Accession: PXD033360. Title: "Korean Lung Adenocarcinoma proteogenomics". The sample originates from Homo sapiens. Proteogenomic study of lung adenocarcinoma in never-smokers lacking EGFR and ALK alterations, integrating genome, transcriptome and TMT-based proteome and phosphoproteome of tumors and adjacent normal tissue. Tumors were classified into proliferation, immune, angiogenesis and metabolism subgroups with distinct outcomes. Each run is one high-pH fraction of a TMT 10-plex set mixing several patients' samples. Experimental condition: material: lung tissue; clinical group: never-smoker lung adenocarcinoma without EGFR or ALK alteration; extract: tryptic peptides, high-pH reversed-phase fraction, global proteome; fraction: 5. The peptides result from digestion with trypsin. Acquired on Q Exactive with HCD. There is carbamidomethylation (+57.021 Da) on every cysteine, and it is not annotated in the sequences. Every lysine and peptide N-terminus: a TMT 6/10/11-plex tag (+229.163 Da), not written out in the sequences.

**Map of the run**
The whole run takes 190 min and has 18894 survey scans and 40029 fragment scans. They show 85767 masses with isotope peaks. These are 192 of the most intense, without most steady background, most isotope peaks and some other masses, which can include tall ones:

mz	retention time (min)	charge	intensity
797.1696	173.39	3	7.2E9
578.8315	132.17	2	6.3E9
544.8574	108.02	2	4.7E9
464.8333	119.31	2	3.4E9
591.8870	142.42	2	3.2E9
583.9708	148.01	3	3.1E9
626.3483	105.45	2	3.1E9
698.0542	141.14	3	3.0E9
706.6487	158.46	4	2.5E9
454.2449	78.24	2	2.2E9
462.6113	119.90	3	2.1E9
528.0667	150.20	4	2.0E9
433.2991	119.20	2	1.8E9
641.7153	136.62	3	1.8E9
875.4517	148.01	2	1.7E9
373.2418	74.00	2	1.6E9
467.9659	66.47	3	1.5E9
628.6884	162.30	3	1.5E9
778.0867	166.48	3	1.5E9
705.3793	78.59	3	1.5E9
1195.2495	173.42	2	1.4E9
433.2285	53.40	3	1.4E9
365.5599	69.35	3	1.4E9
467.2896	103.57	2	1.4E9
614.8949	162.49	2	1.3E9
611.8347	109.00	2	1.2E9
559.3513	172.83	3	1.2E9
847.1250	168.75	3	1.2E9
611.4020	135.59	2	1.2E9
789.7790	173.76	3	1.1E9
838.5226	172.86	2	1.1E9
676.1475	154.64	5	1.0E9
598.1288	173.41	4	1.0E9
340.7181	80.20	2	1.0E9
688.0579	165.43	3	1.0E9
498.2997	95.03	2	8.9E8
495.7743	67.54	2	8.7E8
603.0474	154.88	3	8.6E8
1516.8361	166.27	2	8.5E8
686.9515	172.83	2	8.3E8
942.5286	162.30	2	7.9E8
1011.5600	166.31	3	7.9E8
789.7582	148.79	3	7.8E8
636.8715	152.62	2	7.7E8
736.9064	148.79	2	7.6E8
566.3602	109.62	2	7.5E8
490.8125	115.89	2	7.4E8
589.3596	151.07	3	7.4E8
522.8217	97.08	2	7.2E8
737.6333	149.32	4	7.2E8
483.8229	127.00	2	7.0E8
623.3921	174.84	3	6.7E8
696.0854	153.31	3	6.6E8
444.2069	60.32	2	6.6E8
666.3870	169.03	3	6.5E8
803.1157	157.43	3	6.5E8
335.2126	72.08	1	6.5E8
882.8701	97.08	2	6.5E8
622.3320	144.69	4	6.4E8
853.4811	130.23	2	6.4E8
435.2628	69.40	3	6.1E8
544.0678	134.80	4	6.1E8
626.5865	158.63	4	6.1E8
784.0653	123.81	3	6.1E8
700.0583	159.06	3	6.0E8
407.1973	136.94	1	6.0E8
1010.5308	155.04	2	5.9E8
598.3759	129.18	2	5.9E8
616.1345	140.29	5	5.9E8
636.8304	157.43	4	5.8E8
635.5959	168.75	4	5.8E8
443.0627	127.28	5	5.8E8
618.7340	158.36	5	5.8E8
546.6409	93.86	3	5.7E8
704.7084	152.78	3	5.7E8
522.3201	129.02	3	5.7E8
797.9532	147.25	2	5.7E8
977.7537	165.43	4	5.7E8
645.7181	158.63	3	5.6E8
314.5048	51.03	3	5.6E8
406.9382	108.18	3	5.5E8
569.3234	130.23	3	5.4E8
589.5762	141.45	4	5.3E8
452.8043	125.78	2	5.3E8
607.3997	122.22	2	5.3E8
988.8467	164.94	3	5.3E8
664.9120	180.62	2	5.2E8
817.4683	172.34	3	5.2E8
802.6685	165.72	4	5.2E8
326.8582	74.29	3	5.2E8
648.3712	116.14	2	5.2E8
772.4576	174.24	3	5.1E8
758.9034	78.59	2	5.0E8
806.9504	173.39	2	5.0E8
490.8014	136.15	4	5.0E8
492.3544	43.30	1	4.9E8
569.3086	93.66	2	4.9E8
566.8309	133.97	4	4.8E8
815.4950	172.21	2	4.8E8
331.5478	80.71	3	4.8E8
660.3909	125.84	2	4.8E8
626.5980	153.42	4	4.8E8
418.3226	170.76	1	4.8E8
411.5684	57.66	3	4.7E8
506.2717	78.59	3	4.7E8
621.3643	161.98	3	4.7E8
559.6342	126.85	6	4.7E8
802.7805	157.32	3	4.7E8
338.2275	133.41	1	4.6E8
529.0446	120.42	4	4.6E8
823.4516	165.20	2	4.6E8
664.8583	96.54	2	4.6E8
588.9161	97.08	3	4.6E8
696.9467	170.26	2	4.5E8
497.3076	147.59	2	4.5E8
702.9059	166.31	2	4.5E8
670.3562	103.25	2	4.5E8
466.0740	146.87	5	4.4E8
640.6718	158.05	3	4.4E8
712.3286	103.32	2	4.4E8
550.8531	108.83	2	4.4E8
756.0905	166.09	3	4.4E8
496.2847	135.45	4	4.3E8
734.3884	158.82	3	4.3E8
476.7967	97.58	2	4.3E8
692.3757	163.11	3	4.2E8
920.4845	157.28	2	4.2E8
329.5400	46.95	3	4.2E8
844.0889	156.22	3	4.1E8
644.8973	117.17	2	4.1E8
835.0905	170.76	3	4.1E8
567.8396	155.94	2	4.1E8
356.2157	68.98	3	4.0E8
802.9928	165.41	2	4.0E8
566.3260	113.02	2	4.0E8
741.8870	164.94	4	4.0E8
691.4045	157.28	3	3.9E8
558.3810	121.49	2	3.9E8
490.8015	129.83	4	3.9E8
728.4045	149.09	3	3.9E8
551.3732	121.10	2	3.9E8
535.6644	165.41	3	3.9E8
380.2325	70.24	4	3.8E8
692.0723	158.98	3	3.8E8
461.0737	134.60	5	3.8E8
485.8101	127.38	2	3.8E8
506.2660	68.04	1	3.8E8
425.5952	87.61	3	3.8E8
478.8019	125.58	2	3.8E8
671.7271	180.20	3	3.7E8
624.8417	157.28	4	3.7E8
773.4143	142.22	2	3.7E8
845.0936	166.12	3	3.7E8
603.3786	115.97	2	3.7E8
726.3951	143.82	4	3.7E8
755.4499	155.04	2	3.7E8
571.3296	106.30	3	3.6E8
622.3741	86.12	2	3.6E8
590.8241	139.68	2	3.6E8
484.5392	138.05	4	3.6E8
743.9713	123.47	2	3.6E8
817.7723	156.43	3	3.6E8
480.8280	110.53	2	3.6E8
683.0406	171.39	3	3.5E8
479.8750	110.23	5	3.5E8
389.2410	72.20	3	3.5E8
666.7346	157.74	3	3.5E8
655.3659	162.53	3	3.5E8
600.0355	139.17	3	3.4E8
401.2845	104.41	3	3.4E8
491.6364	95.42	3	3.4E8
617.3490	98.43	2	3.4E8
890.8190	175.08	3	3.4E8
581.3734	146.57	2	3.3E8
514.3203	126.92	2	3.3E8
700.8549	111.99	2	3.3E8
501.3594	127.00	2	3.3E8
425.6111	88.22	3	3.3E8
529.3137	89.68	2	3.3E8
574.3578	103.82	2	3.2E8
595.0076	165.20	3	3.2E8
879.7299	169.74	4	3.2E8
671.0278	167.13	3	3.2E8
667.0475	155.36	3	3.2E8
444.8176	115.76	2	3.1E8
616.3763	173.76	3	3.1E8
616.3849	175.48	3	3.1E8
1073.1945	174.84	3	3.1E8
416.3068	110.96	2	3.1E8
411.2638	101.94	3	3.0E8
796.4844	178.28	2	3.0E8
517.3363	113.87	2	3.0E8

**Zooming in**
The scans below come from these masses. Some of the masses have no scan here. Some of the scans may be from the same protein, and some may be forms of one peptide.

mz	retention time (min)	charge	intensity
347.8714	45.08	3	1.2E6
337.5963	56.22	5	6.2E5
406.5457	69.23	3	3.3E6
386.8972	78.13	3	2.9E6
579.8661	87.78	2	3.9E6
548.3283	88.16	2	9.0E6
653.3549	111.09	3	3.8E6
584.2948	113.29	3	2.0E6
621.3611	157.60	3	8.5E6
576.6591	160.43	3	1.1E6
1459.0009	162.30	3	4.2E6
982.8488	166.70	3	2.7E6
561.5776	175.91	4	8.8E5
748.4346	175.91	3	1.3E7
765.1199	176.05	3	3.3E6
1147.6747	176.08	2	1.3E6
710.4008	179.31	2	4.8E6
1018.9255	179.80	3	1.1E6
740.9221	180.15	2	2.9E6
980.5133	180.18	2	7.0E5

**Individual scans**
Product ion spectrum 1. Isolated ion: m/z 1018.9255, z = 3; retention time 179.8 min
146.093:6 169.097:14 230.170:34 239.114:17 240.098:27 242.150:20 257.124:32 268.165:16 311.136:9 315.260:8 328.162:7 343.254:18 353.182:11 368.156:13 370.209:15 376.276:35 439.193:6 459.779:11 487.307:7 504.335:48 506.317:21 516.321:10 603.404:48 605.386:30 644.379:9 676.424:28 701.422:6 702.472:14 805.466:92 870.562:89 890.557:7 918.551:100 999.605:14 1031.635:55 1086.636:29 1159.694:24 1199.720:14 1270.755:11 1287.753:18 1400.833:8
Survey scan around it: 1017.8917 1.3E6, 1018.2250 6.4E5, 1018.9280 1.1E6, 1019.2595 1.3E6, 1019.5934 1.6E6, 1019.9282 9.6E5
Ranked matches:
  IYVAELIQQLQQQALSEPAVVQK | 99%
Source protein: Large ribosomal subunit protein bL28m (MRPL28, Q13084)
Fragment assignments: 376.276 y1 | 504.335 y2 | 603.404 y3 | 702.472 y4 | 870.562 y6 | 999.605 y7 | 1086.636 y8 | 1199.720 y9 | 1270.755 y10 | 343.254 b1 | 506.317 b2 | 605.386 b3 | 676.424 b4 | 805.466 b5 | 918.551 b6 | 1031.635 b7 | 1159.694 b8 | 1287.753 b9 | 1400.833 b10 | 487.307 y2-NH3 | 315.260 a1 | 890.557 a6 | 169.097 internal PA | 242.150 internal IQ | 257.124 internal QQ | 268.165 internal PAV | 328.162 internal QQA | 370.209 internal IQQ | 230.170 intact tag

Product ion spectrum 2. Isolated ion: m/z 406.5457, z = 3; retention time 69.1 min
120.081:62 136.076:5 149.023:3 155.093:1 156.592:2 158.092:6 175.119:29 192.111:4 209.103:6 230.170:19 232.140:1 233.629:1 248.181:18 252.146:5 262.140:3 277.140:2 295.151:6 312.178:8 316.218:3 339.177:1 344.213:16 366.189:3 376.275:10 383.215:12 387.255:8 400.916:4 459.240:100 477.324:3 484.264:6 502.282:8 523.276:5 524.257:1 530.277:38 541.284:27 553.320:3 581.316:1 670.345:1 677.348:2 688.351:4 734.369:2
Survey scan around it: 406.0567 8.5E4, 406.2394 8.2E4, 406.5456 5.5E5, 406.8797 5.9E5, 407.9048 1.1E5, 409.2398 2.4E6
Ranked matches:
  NDAFGTAHR | 99%
Source protein: Phosphoglycerate kinase 1 (PGK1, P00558) (or a close relative)
Fragment assignments: 175.119 y1 | 312.178 y2 | 156.592 y2^2 | 383.215 y3 | 192.111 y3^2 | 484.264 y4 | 541.284 y5 | 688.351 y6 | 344.213 b1 | 459.240 b2 | 530.277 b3 | 677.348 b4 | 734.369 b5 | 158.092 y1-NH3 | 295.151 y2-NH3 | 366.189 y3-NH3 | 233.629 y4-H2O^2 | 523.276 y5-H2O | 524.257 y5-NH3 | 262.140 y5-H2O^2 | 670.345 y6-H2O | 316.218 a1 | 502.282 a3 | 209.103 internal AH | 120.081 imm. F | 230.170 intact tag

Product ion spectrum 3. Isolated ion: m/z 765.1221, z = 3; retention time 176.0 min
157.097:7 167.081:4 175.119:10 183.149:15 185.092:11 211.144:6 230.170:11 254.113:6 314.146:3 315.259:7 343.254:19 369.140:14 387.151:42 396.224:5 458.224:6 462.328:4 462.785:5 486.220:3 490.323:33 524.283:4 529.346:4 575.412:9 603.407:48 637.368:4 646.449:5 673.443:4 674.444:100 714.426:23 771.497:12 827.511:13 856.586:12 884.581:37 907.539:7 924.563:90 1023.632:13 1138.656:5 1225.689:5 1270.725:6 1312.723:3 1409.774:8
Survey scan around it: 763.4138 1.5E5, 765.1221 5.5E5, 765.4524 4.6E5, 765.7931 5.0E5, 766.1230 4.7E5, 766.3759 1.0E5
Ranked matches:
  LFLAPLPSSDVPLGQQLLR | 99%
Source protein: Arf-GAP with GTPase, ANK repeat and PH domain-containing protein 3 (AGAP3, Q96P47)
Fragment assignments: 175.119 y1 | 529.346 y4 | 714.426 y6 | 827.511 y7 | 924.563 y8 | 462.785 y8^2 | 1023.632 y9 | 1138.656 y10 | 1225.689 y11 | 1312.723 y12 | 1409.774 y13 | 343.254 b1 | 490.323 b2 | 603.407 b3 | 674.444 b4 | 771.497 b5 | 884.581 b6 | 1270.725 b10 | 907.539 y8-NH3 | 315.259 a1 | 462.328 a2 | 575.412 a3 | 646.449 a4 | 856.586 a6 | 157.097 internal PS-CO | 167.081 internal PS-H2O | 183.149 internal PL-CO | 185.092 internal PS | 211.144 internal PL | 314.146 internal GQQ | 387.151 internal PSSD | 396.224 internal PLGQ | 486.220 internal PSSDV | 524.283 internal PLGQQ | 637.368 internal PLGQQL | 230.170 intact tag

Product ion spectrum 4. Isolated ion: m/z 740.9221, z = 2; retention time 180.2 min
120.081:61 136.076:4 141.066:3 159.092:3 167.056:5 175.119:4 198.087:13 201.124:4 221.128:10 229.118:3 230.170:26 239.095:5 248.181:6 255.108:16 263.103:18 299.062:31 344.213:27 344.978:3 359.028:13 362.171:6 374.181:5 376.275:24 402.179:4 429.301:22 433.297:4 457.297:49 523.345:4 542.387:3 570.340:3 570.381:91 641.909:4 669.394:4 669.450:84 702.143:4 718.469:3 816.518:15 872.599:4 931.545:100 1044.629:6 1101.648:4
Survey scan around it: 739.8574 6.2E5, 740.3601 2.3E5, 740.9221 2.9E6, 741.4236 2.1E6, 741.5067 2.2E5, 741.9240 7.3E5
Ranked matches: unidentified

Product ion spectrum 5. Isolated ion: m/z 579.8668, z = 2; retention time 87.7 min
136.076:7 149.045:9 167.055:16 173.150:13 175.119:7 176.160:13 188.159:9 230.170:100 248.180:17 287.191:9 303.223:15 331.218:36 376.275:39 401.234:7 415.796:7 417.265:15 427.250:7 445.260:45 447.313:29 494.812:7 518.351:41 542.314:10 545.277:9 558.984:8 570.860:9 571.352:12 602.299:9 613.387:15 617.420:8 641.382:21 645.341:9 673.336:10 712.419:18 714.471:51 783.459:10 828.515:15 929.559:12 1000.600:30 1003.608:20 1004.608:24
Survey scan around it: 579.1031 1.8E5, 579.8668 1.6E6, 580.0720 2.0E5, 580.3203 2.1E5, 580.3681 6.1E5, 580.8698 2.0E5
Ranked matches:
  TNPVAAK | 99%
Source protein: Testin (TES, Q9UGI8)
Fragment assignments: 376.275 y1 | 447.313 y2 | 518.351 y3 | 617.420 y4 | 714.471 y5 | 828.515 y6 | 331.218 b1 | 445.260 b2 | 542.314 b3 | 641.382 b4 | 712.419 b5 | 783.459 b6 | 427.250 b2-H2O | 303.223 a1 | 417.265 a2 | 613.387 a4 | 570.860 parent-H2O^2 | 571.352 parent-NH3^2 | 230.170 intact tag

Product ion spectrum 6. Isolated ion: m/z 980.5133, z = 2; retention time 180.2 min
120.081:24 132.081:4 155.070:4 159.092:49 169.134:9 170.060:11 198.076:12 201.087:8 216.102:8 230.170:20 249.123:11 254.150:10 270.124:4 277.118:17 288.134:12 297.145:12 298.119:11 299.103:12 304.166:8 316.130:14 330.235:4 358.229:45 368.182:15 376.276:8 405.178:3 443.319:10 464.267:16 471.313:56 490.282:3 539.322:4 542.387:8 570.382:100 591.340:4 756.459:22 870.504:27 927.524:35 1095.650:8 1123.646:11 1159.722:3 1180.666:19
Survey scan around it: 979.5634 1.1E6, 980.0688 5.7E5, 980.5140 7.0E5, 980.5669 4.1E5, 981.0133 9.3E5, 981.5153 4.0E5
Ranked matches:
  QIVWNGPVGVFEWEA | 99%
Source protein: Phosphoglycerate kinase 1 (PGK1, P00558)
Fragment assignments: 405.178 y3 | 358.229 b1 | 471.313 b2 | 570.382 b3 | 756.459 b4 | 870.504 b5 | 927.524 b6 | 1123.646 b8 | 1180.666 b9 | 201.087 y2-H2O | 330.235 a1 | 443.319 a2 | 542.387 a3 | 1095.650 a8 | 249.123 internal FE-CO | 254.150 internal GPV | 277.118 internal FE | 288.134 internal EW-CO | 298.119 internal EW-H2O | 304.166 internal GVF | 316.130 internal EW | 120.081 imm. F | 159.092 imm. W | 230.170 intact tag

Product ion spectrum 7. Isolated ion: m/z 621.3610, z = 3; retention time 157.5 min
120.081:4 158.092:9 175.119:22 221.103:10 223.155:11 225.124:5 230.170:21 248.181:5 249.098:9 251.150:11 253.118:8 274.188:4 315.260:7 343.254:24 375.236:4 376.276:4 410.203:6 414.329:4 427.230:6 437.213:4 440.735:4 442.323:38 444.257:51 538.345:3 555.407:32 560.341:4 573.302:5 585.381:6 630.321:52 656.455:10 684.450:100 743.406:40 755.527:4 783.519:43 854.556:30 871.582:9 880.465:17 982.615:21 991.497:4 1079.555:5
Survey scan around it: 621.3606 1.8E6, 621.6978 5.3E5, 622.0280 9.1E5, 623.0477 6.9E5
Ranked matches:
  LVLEVAQHLGES[Dehydrated]TVR | 85%
Source protein: ATP synthase F(1) complex subunit beta, mitochondrial (ATP5F1B, P06576)
Fragment assignments: 175.119 y1 | 274.188 y2 | 375.236 y3 | 444.257 y4 | 573.302 y5 | 630.321 y6 | 743.406 y7 | 880.465 y8 | 440.735 y8^2 | 1079.555 y10 | 343.254 b1 | 442.323 b2 | 555.407 b3 | 684.450 b4 | 783.519 b5 | 854.556 b6 | 982.615 b7 | 560.341 b8^2 | 158.092 y1-NH3 | 427.230 y4-NH3 | 991.497 y9-NH3 | 315.260 a1 | 414.329 a2 | 656.455 a4 | 755.527 a5 | 223.155 internal HL-CO | 251.150 internal HL | 437.213 internal HLGE | 230.170 intact tag

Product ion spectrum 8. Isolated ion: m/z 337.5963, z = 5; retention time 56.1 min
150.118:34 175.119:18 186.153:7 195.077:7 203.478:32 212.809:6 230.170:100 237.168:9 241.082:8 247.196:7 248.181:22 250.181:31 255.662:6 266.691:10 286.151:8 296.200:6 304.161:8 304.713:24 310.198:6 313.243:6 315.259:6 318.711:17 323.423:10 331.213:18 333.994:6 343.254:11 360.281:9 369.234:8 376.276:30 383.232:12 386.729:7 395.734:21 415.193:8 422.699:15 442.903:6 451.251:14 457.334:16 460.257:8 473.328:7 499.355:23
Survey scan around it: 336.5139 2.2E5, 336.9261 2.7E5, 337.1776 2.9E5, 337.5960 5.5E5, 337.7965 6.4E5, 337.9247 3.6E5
Ranked matches:
  LRHEEEERK | 99%
Source protein: GRB10-interacting GYF protein 2 (GIGYF2, Q6Y7W6)
Fragment assignments: 376.276 y1 | 266.691 y2^2 | 331.213 y3^2 | 395.734 y4^2 | 460.257 y5^2 | 343.254 b1 | 499.355 b2 | 250.181 b2^2 | 318.711 b3^2 | 212.809 b3^3 | 383.232 b4^2 | 386.729 y4-H2O^2 | 451.251 y5-H2O^2 | 310.198 b3-NH3^2 | 315.259 a1 | 333.994 parent-H2O^5 | 415.193 internal EER | 230.170 intact tag

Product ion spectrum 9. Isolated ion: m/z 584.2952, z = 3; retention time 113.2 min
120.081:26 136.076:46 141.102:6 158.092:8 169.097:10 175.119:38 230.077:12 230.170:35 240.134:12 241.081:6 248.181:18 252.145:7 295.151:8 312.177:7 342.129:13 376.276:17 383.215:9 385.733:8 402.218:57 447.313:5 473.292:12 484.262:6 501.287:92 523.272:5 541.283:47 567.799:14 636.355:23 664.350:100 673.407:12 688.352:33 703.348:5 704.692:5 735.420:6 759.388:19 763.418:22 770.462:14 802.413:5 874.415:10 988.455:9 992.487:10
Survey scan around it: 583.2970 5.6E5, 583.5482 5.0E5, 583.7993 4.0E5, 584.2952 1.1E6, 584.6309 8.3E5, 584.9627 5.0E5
Against scan 2, this peptide measures about 533.25 Da heavier. Recurring here: that scan's y1, y2, y3, y4, y5 and y6. Shifted by that mass: that scan's b2 to 992.487 (b7 here).
Ranked matches:
  GDVYVNDAFGTAHR | 99%
Source protein: Phosphoglycerate kinase 1 (PGK1, P00558) (or a close relative)
Fragment assignments: 175.119 y1 | 312.177 y2 | 383.215 y3 | 484.262 y4 | 541.283 y5 | 688.352 y6 | 759.388 y7 | 874.415 y8 | 988.455 y9 | 402.218 b2 | 501.287 b3 | 664.350 b4 | 763.418 b5 | 992.487 b7 | 158.092 y1-NH3 | 295.151 y2-NH3 | 523.272 y5-H2O | 473.292 a3 | 636.355 a4 | 735.420 a5 | 230.077 internal ND | 120.081 imm. F | 136.076 imm. Y | 230.170 intact tag

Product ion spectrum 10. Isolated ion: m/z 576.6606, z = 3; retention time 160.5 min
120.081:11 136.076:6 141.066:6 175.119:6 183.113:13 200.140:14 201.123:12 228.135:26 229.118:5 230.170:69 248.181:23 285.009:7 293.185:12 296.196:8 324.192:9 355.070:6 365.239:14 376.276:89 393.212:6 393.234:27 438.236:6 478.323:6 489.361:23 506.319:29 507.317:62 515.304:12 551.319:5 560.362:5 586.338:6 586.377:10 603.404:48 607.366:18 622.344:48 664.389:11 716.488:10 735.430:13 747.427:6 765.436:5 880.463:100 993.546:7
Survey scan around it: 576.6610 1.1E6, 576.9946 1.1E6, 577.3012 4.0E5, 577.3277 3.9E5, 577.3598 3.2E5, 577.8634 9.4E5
Ranked matches:
  YITGTDILDMK | 99%
Source protein: Transmembrane emp24 domain-containing protein 5 (TMED5, Q9Y3A6)
Fragment assignments: 376.276 y1 | 507.317 y2 | 622.344 y3 | 735.430 y4 | 393.234 b1 | 506.319 b2 | 607.366 b3 | 664.389 b4 | 765.436 b5 | 880.463 b6 | 993.546 b7 | 747.427 b5-H2O | 365.239 a1 | 478.323 a2 | 201.123 internal DI-CO | 229.118 internal DI | 136.076 imm. Y | 230.170 intact tag

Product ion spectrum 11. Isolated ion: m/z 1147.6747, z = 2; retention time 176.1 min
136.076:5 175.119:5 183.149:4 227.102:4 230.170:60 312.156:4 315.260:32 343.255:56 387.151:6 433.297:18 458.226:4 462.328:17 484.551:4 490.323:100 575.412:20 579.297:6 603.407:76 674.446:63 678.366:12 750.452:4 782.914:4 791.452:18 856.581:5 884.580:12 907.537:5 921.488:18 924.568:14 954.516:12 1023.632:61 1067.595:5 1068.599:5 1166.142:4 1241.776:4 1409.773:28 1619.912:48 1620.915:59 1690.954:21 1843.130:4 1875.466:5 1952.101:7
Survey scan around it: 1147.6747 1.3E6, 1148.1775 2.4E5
Ranked matches:
  LFLAPLPSSDVPLGQQLLR as its M+1 isotope | 90%
Source protein: Arf-GAP with GTPase, ANK repeat and PH domain-containing protein 3 (AGAP3, Q96P47)
Fragment assignments: 175.119 y1 | 924.568 y8 | 1023.632 y9 | 1409.773 y13 | 1619.912 y15 | 1690.954 y16 | 343.255 b1 | 490.323 b2 | 603.407 b3 | 674.446 b4 | 884.580 b6 | 907.537 y8-NH3 | 315.260 a1 | 462.328 a2 | 575.412 a3 | 856.581 a6 | 312.156 internal DVP | 387.151 internal PSSD | 230.170 intact tag | 1620.915 y15 M+1

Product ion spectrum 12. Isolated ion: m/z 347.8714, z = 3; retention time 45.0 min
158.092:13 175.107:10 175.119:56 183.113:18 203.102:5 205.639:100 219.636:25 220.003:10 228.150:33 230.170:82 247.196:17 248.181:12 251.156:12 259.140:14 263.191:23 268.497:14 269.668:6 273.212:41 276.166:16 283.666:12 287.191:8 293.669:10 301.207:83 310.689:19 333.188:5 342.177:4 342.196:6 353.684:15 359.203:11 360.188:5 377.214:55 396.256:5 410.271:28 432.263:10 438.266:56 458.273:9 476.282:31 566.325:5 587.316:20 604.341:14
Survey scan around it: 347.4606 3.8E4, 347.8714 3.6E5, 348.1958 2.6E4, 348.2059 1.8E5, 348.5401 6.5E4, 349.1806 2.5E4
Ranked matches:
  AHQVTTR | 99%
Source protein: Dynamin-like GTPase OPA1, mitochondrial (OPA1, O60313)
Fragment assignments: 175.119 y1 | 276.166 y2 | 377.214 y3 | 476.282 y4 | 604.341 y5 | 301.207 b1 | 438.266 b2 | 219.636 b2^2 | 566.325 b3 | 283.666 b3^2 | 158.092 y1-NH3 | 259.140 y2-NH3 | 359.203 y3-H2O | 360.188 y3-NH3 | 458.273 y4-H2O | 587.316 y5-NH3 | 293.669 y5-H2O^2 | 273.212 a1 | 410.271 a2 | 342.196 parent-NH3^3 | 175.107 internal TT-CO | 203.102 internal TT | 230.170 intact tag

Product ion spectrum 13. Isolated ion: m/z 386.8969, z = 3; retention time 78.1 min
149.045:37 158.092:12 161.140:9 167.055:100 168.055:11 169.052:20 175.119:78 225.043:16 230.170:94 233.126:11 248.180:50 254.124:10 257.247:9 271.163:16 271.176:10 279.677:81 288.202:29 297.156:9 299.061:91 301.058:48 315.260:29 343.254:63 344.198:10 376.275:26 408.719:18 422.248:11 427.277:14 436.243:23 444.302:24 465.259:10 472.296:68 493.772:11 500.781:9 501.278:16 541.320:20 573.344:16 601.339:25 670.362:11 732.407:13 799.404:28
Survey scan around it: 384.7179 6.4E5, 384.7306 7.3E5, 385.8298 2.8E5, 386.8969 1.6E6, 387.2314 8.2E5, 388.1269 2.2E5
Ranked matches:
  LEENRLR | 99%
Source protein: GRB10-interacting GYF protein 2 (GIGYF2, Q6Y7W6) (or a close relative)
Fragment assignments: 175.119 y1 | 288.202 y2 | 444.302 y3 | 279.677 y4^2 | 344.198 y5^2 | 408.719 y6^2 | 343.254 b1 | 472.296 b2 | 601.339 b3 | 436.243 b5^2 | 158.092 y1-NH3 | 271.176 y2-NH3 | 427.277 y3-NH3 | 541.320 y4-NH3 | 271.163 y4-NH3^2 | 670.362 y5-NH3 | 799.404 y6-NH3 | 315.260 a1 | 573.344 a3 | 230.170 intact tag

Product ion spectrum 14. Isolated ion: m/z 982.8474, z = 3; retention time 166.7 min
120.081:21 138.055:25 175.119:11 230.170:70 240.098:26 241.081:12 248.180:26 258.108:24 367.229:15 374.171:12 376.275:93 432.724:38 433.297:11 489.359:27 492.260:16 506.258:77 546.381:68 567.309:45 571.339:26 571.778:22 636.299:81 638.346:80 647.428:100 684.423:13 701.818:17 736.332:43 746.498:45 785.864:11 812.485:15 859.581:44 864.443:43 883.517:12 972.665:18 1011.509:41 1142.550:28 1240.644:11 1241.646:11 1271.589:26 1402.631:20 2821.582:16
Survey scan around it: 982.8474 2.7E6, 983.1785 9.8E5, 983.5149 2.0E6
Ranked matches:
  HAEAPEFMEMSVEQEILVTGIK | 99%
Source protein: ATP synthase F(1) complex subunit beta, mitochondrial (ATP5F1B, P06576)
Fragment assignments: 376.275 y1 | 489.359 y2 | 546.381 y3 | 647.428 y4 | 746.498 y5 | 859.581 y6 | 972.665 y7 | 367.229 b1 | 567.309 b3 | 638.346 b4 | 864.443 b6 | 432.724 b6^2 | 1011.509 b7 | 506.258 b7^2 | 1142.550 b8 | 571.778 b8^2 | 1271.589 b9 | 636.299 b9^2 | 1402.631 b10 | 701.818 b10^2 | 736.332 b11-H2O^2 | 785.864 b12-H2O^2 | 240.098 internal EQ-H2O | 258.108 internal EQ | 374.171 internal PEF | 120.081 imm. F | 230.170 intact tag

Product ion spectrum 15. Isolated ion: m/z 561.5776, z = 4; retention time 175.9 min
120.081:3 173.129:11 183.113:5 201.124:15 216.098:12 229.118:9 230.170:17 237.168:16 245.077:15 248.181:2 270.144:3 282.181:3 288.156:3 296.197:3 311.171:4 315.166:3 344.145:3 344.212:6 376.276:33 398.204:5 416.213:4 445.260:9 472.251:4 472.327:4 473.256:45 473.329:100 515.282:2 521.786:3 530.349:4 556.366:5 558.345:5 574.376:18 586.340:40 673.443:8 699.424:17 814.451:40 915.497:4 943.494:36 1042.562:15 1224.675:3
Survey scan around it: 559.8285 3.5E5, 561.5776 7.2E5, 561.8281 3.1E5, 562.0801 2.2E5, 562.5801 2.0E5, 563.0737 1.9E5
Ranked matches:
  NEILDEVISLSQVTPK | 99%
Source protein: Dynamin-like GTPase OPA1, mitochondrial (OPA1, O60313)
Fragment assignments: 376.276 y1 | 473.329 y2 | 237.168 y2^2 | 574.376 y3 | 673.443 y4 | 344.212 b1 | 473.256 b2 | 586.340 b3 | 699.424 b4 | 814.451 b5 | 943.494 b6 | 1042.562 b7 | 556.366 y3-H2O | 1224.675 b9-H2O | 445.260 a2 | 558.345 a3 | 915.497 a6 | 173.129 internal IS-CO | 183.113 internal IS-H2O | 201.124 internal IS | 216.098 internal SQ | 229.118 internal LD | 245.077 internal DE | 270.144 internal SLS-H2O | 288.156 internal SLS | 315.166 internal SQV | 344.145 internal DEV | 416.213 internal SLSQ | 230.170 intact tag

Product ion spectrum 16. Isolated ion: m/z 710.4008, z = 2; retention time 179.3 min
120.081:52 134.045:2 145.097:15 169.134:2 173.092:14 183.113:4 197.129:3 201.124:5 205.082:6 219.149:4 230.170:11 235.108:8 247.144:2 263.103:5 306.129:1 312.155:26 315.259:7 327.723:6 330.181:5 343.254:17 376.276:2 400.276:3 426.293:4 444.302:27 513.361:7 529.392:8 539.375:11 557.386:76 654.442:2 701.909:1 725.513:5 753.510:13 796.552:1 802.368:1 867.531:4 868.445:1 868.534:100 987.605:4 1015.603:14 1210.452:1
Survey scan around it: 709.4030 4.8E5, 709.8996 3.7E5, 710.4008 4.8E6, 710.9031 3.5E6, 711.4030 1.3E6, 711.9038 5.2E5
Ranked matches:
  ITLPVDFVTAD | 99%
Source protein: Phosphoglycerate kinase 1 (PGK1, P00558)
Fragment assignments: 134.045 y1 | 205.082 y2 | 306.129 y3 | 343.254 b1 | 444.302 b2 | 557.386 b3 | 654.442 b4 | 753.510 b5 | 868.534 b6 | 1015.603 b7 | 426.293 b2-H2O | 539.375 b3-H2O | 315.259 a1 | 529.392 a3 | 725.513 a5 | 987.605 a7 | 145.097 internal TA-CO | 169.134 internal PV-CO | 173.092 internal TA | 183.113 internal VT-H2O | 197.129 internal PV | 201.124 internal VT | 219.149 internal FV-CO | 235.108 internal DF-CO | 247.144 internal FV | 263.103 internal DF | 312.155 internal PVD | 120.081 imm. F | 230.170 intact tag

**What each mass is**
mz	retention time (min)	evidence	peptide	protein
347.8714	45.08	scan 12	AHQVTTR	OPA1
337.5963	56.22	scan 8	LRHEEEERK	GIGYF2
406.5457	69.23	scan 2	NDAFGTAHR	PGK1 (or a close relative)
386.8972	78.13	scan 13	LEENRLR	GIGYF2 (or a close relative)
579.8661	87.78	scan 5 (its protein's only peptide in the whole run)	TNPVAAK	TES (rests on one peptide)
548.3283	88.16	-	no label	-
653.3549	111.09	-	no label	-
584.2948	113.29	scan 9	GDVYVNDAFGTAHR	PGK1 (or a close relative)
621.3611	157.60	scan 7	LVLEVAQHLGES[Dehydrated]TVR	ATP5F1B
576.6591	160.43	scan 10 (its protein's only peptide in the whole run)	YITGTDILDMK	TMED5 (rests on one peptide)
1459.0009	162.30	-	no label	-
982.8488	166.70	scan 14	HAEAPEFMEMSVEQEILVTGIK	ATP5F1B
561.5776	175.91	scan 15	NEILDEVISLSQVTPK	OPA1
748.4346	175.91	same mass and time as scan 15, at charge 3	NEILDEVISLSQVTPK	OPA1
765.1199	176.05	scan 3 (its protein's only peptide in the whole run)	LFLAPLPSSDVPLGQQLLR	AGAP3 (rests on one peptide)
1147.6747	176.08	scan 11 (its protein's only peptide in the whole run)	LFLAPLPSSDVPLGQQLLR as its M+1 isotope	AGAP3 (rests on one peptide)
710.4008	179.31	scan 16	ITLPVDFVTAD	PGK1
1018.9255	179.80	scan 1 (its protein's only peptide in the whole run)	IYVAELIQQLQQQALSEPAVVQK	MRPL28 (rests on one peptide)
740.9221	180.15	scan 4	no label	-
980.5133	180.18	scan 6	QIVWNGPVGVFEWEA	PGK1

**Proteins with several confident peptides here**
- Scans 2, 6, 9 and 16: 4 peptides of Phosphoglycerate kinase 1 (PGK1, P00558). These scans cover residues 158-171, 280-290 and 333-347 of its 417 residues. 2 of the peptides could also come from a close relative.
- Scans 7 and 14: 2 peptides of ATP synthase F(1) complex subunit beta, mitochondrial (ATP5F1B, P06576). These scans cover residues 95-109 and 167-188 of its 529 residues.
- Scans 8 and 13: 2 peptides of GRB10-interacting GYF protein 2 (GIGYF2, Q6Y7W6). These scans cover residues 861-867 and 875-883 of its 1299 residues. 1 of the peptides could also come from a close relative.
- Scans 12 and 15: 2 peptides of Dynamin-like GTPase OPA1, mitochondrial (OPA1, O60313). These scans cover residues 536-542 and 599-614 of its 960 residues.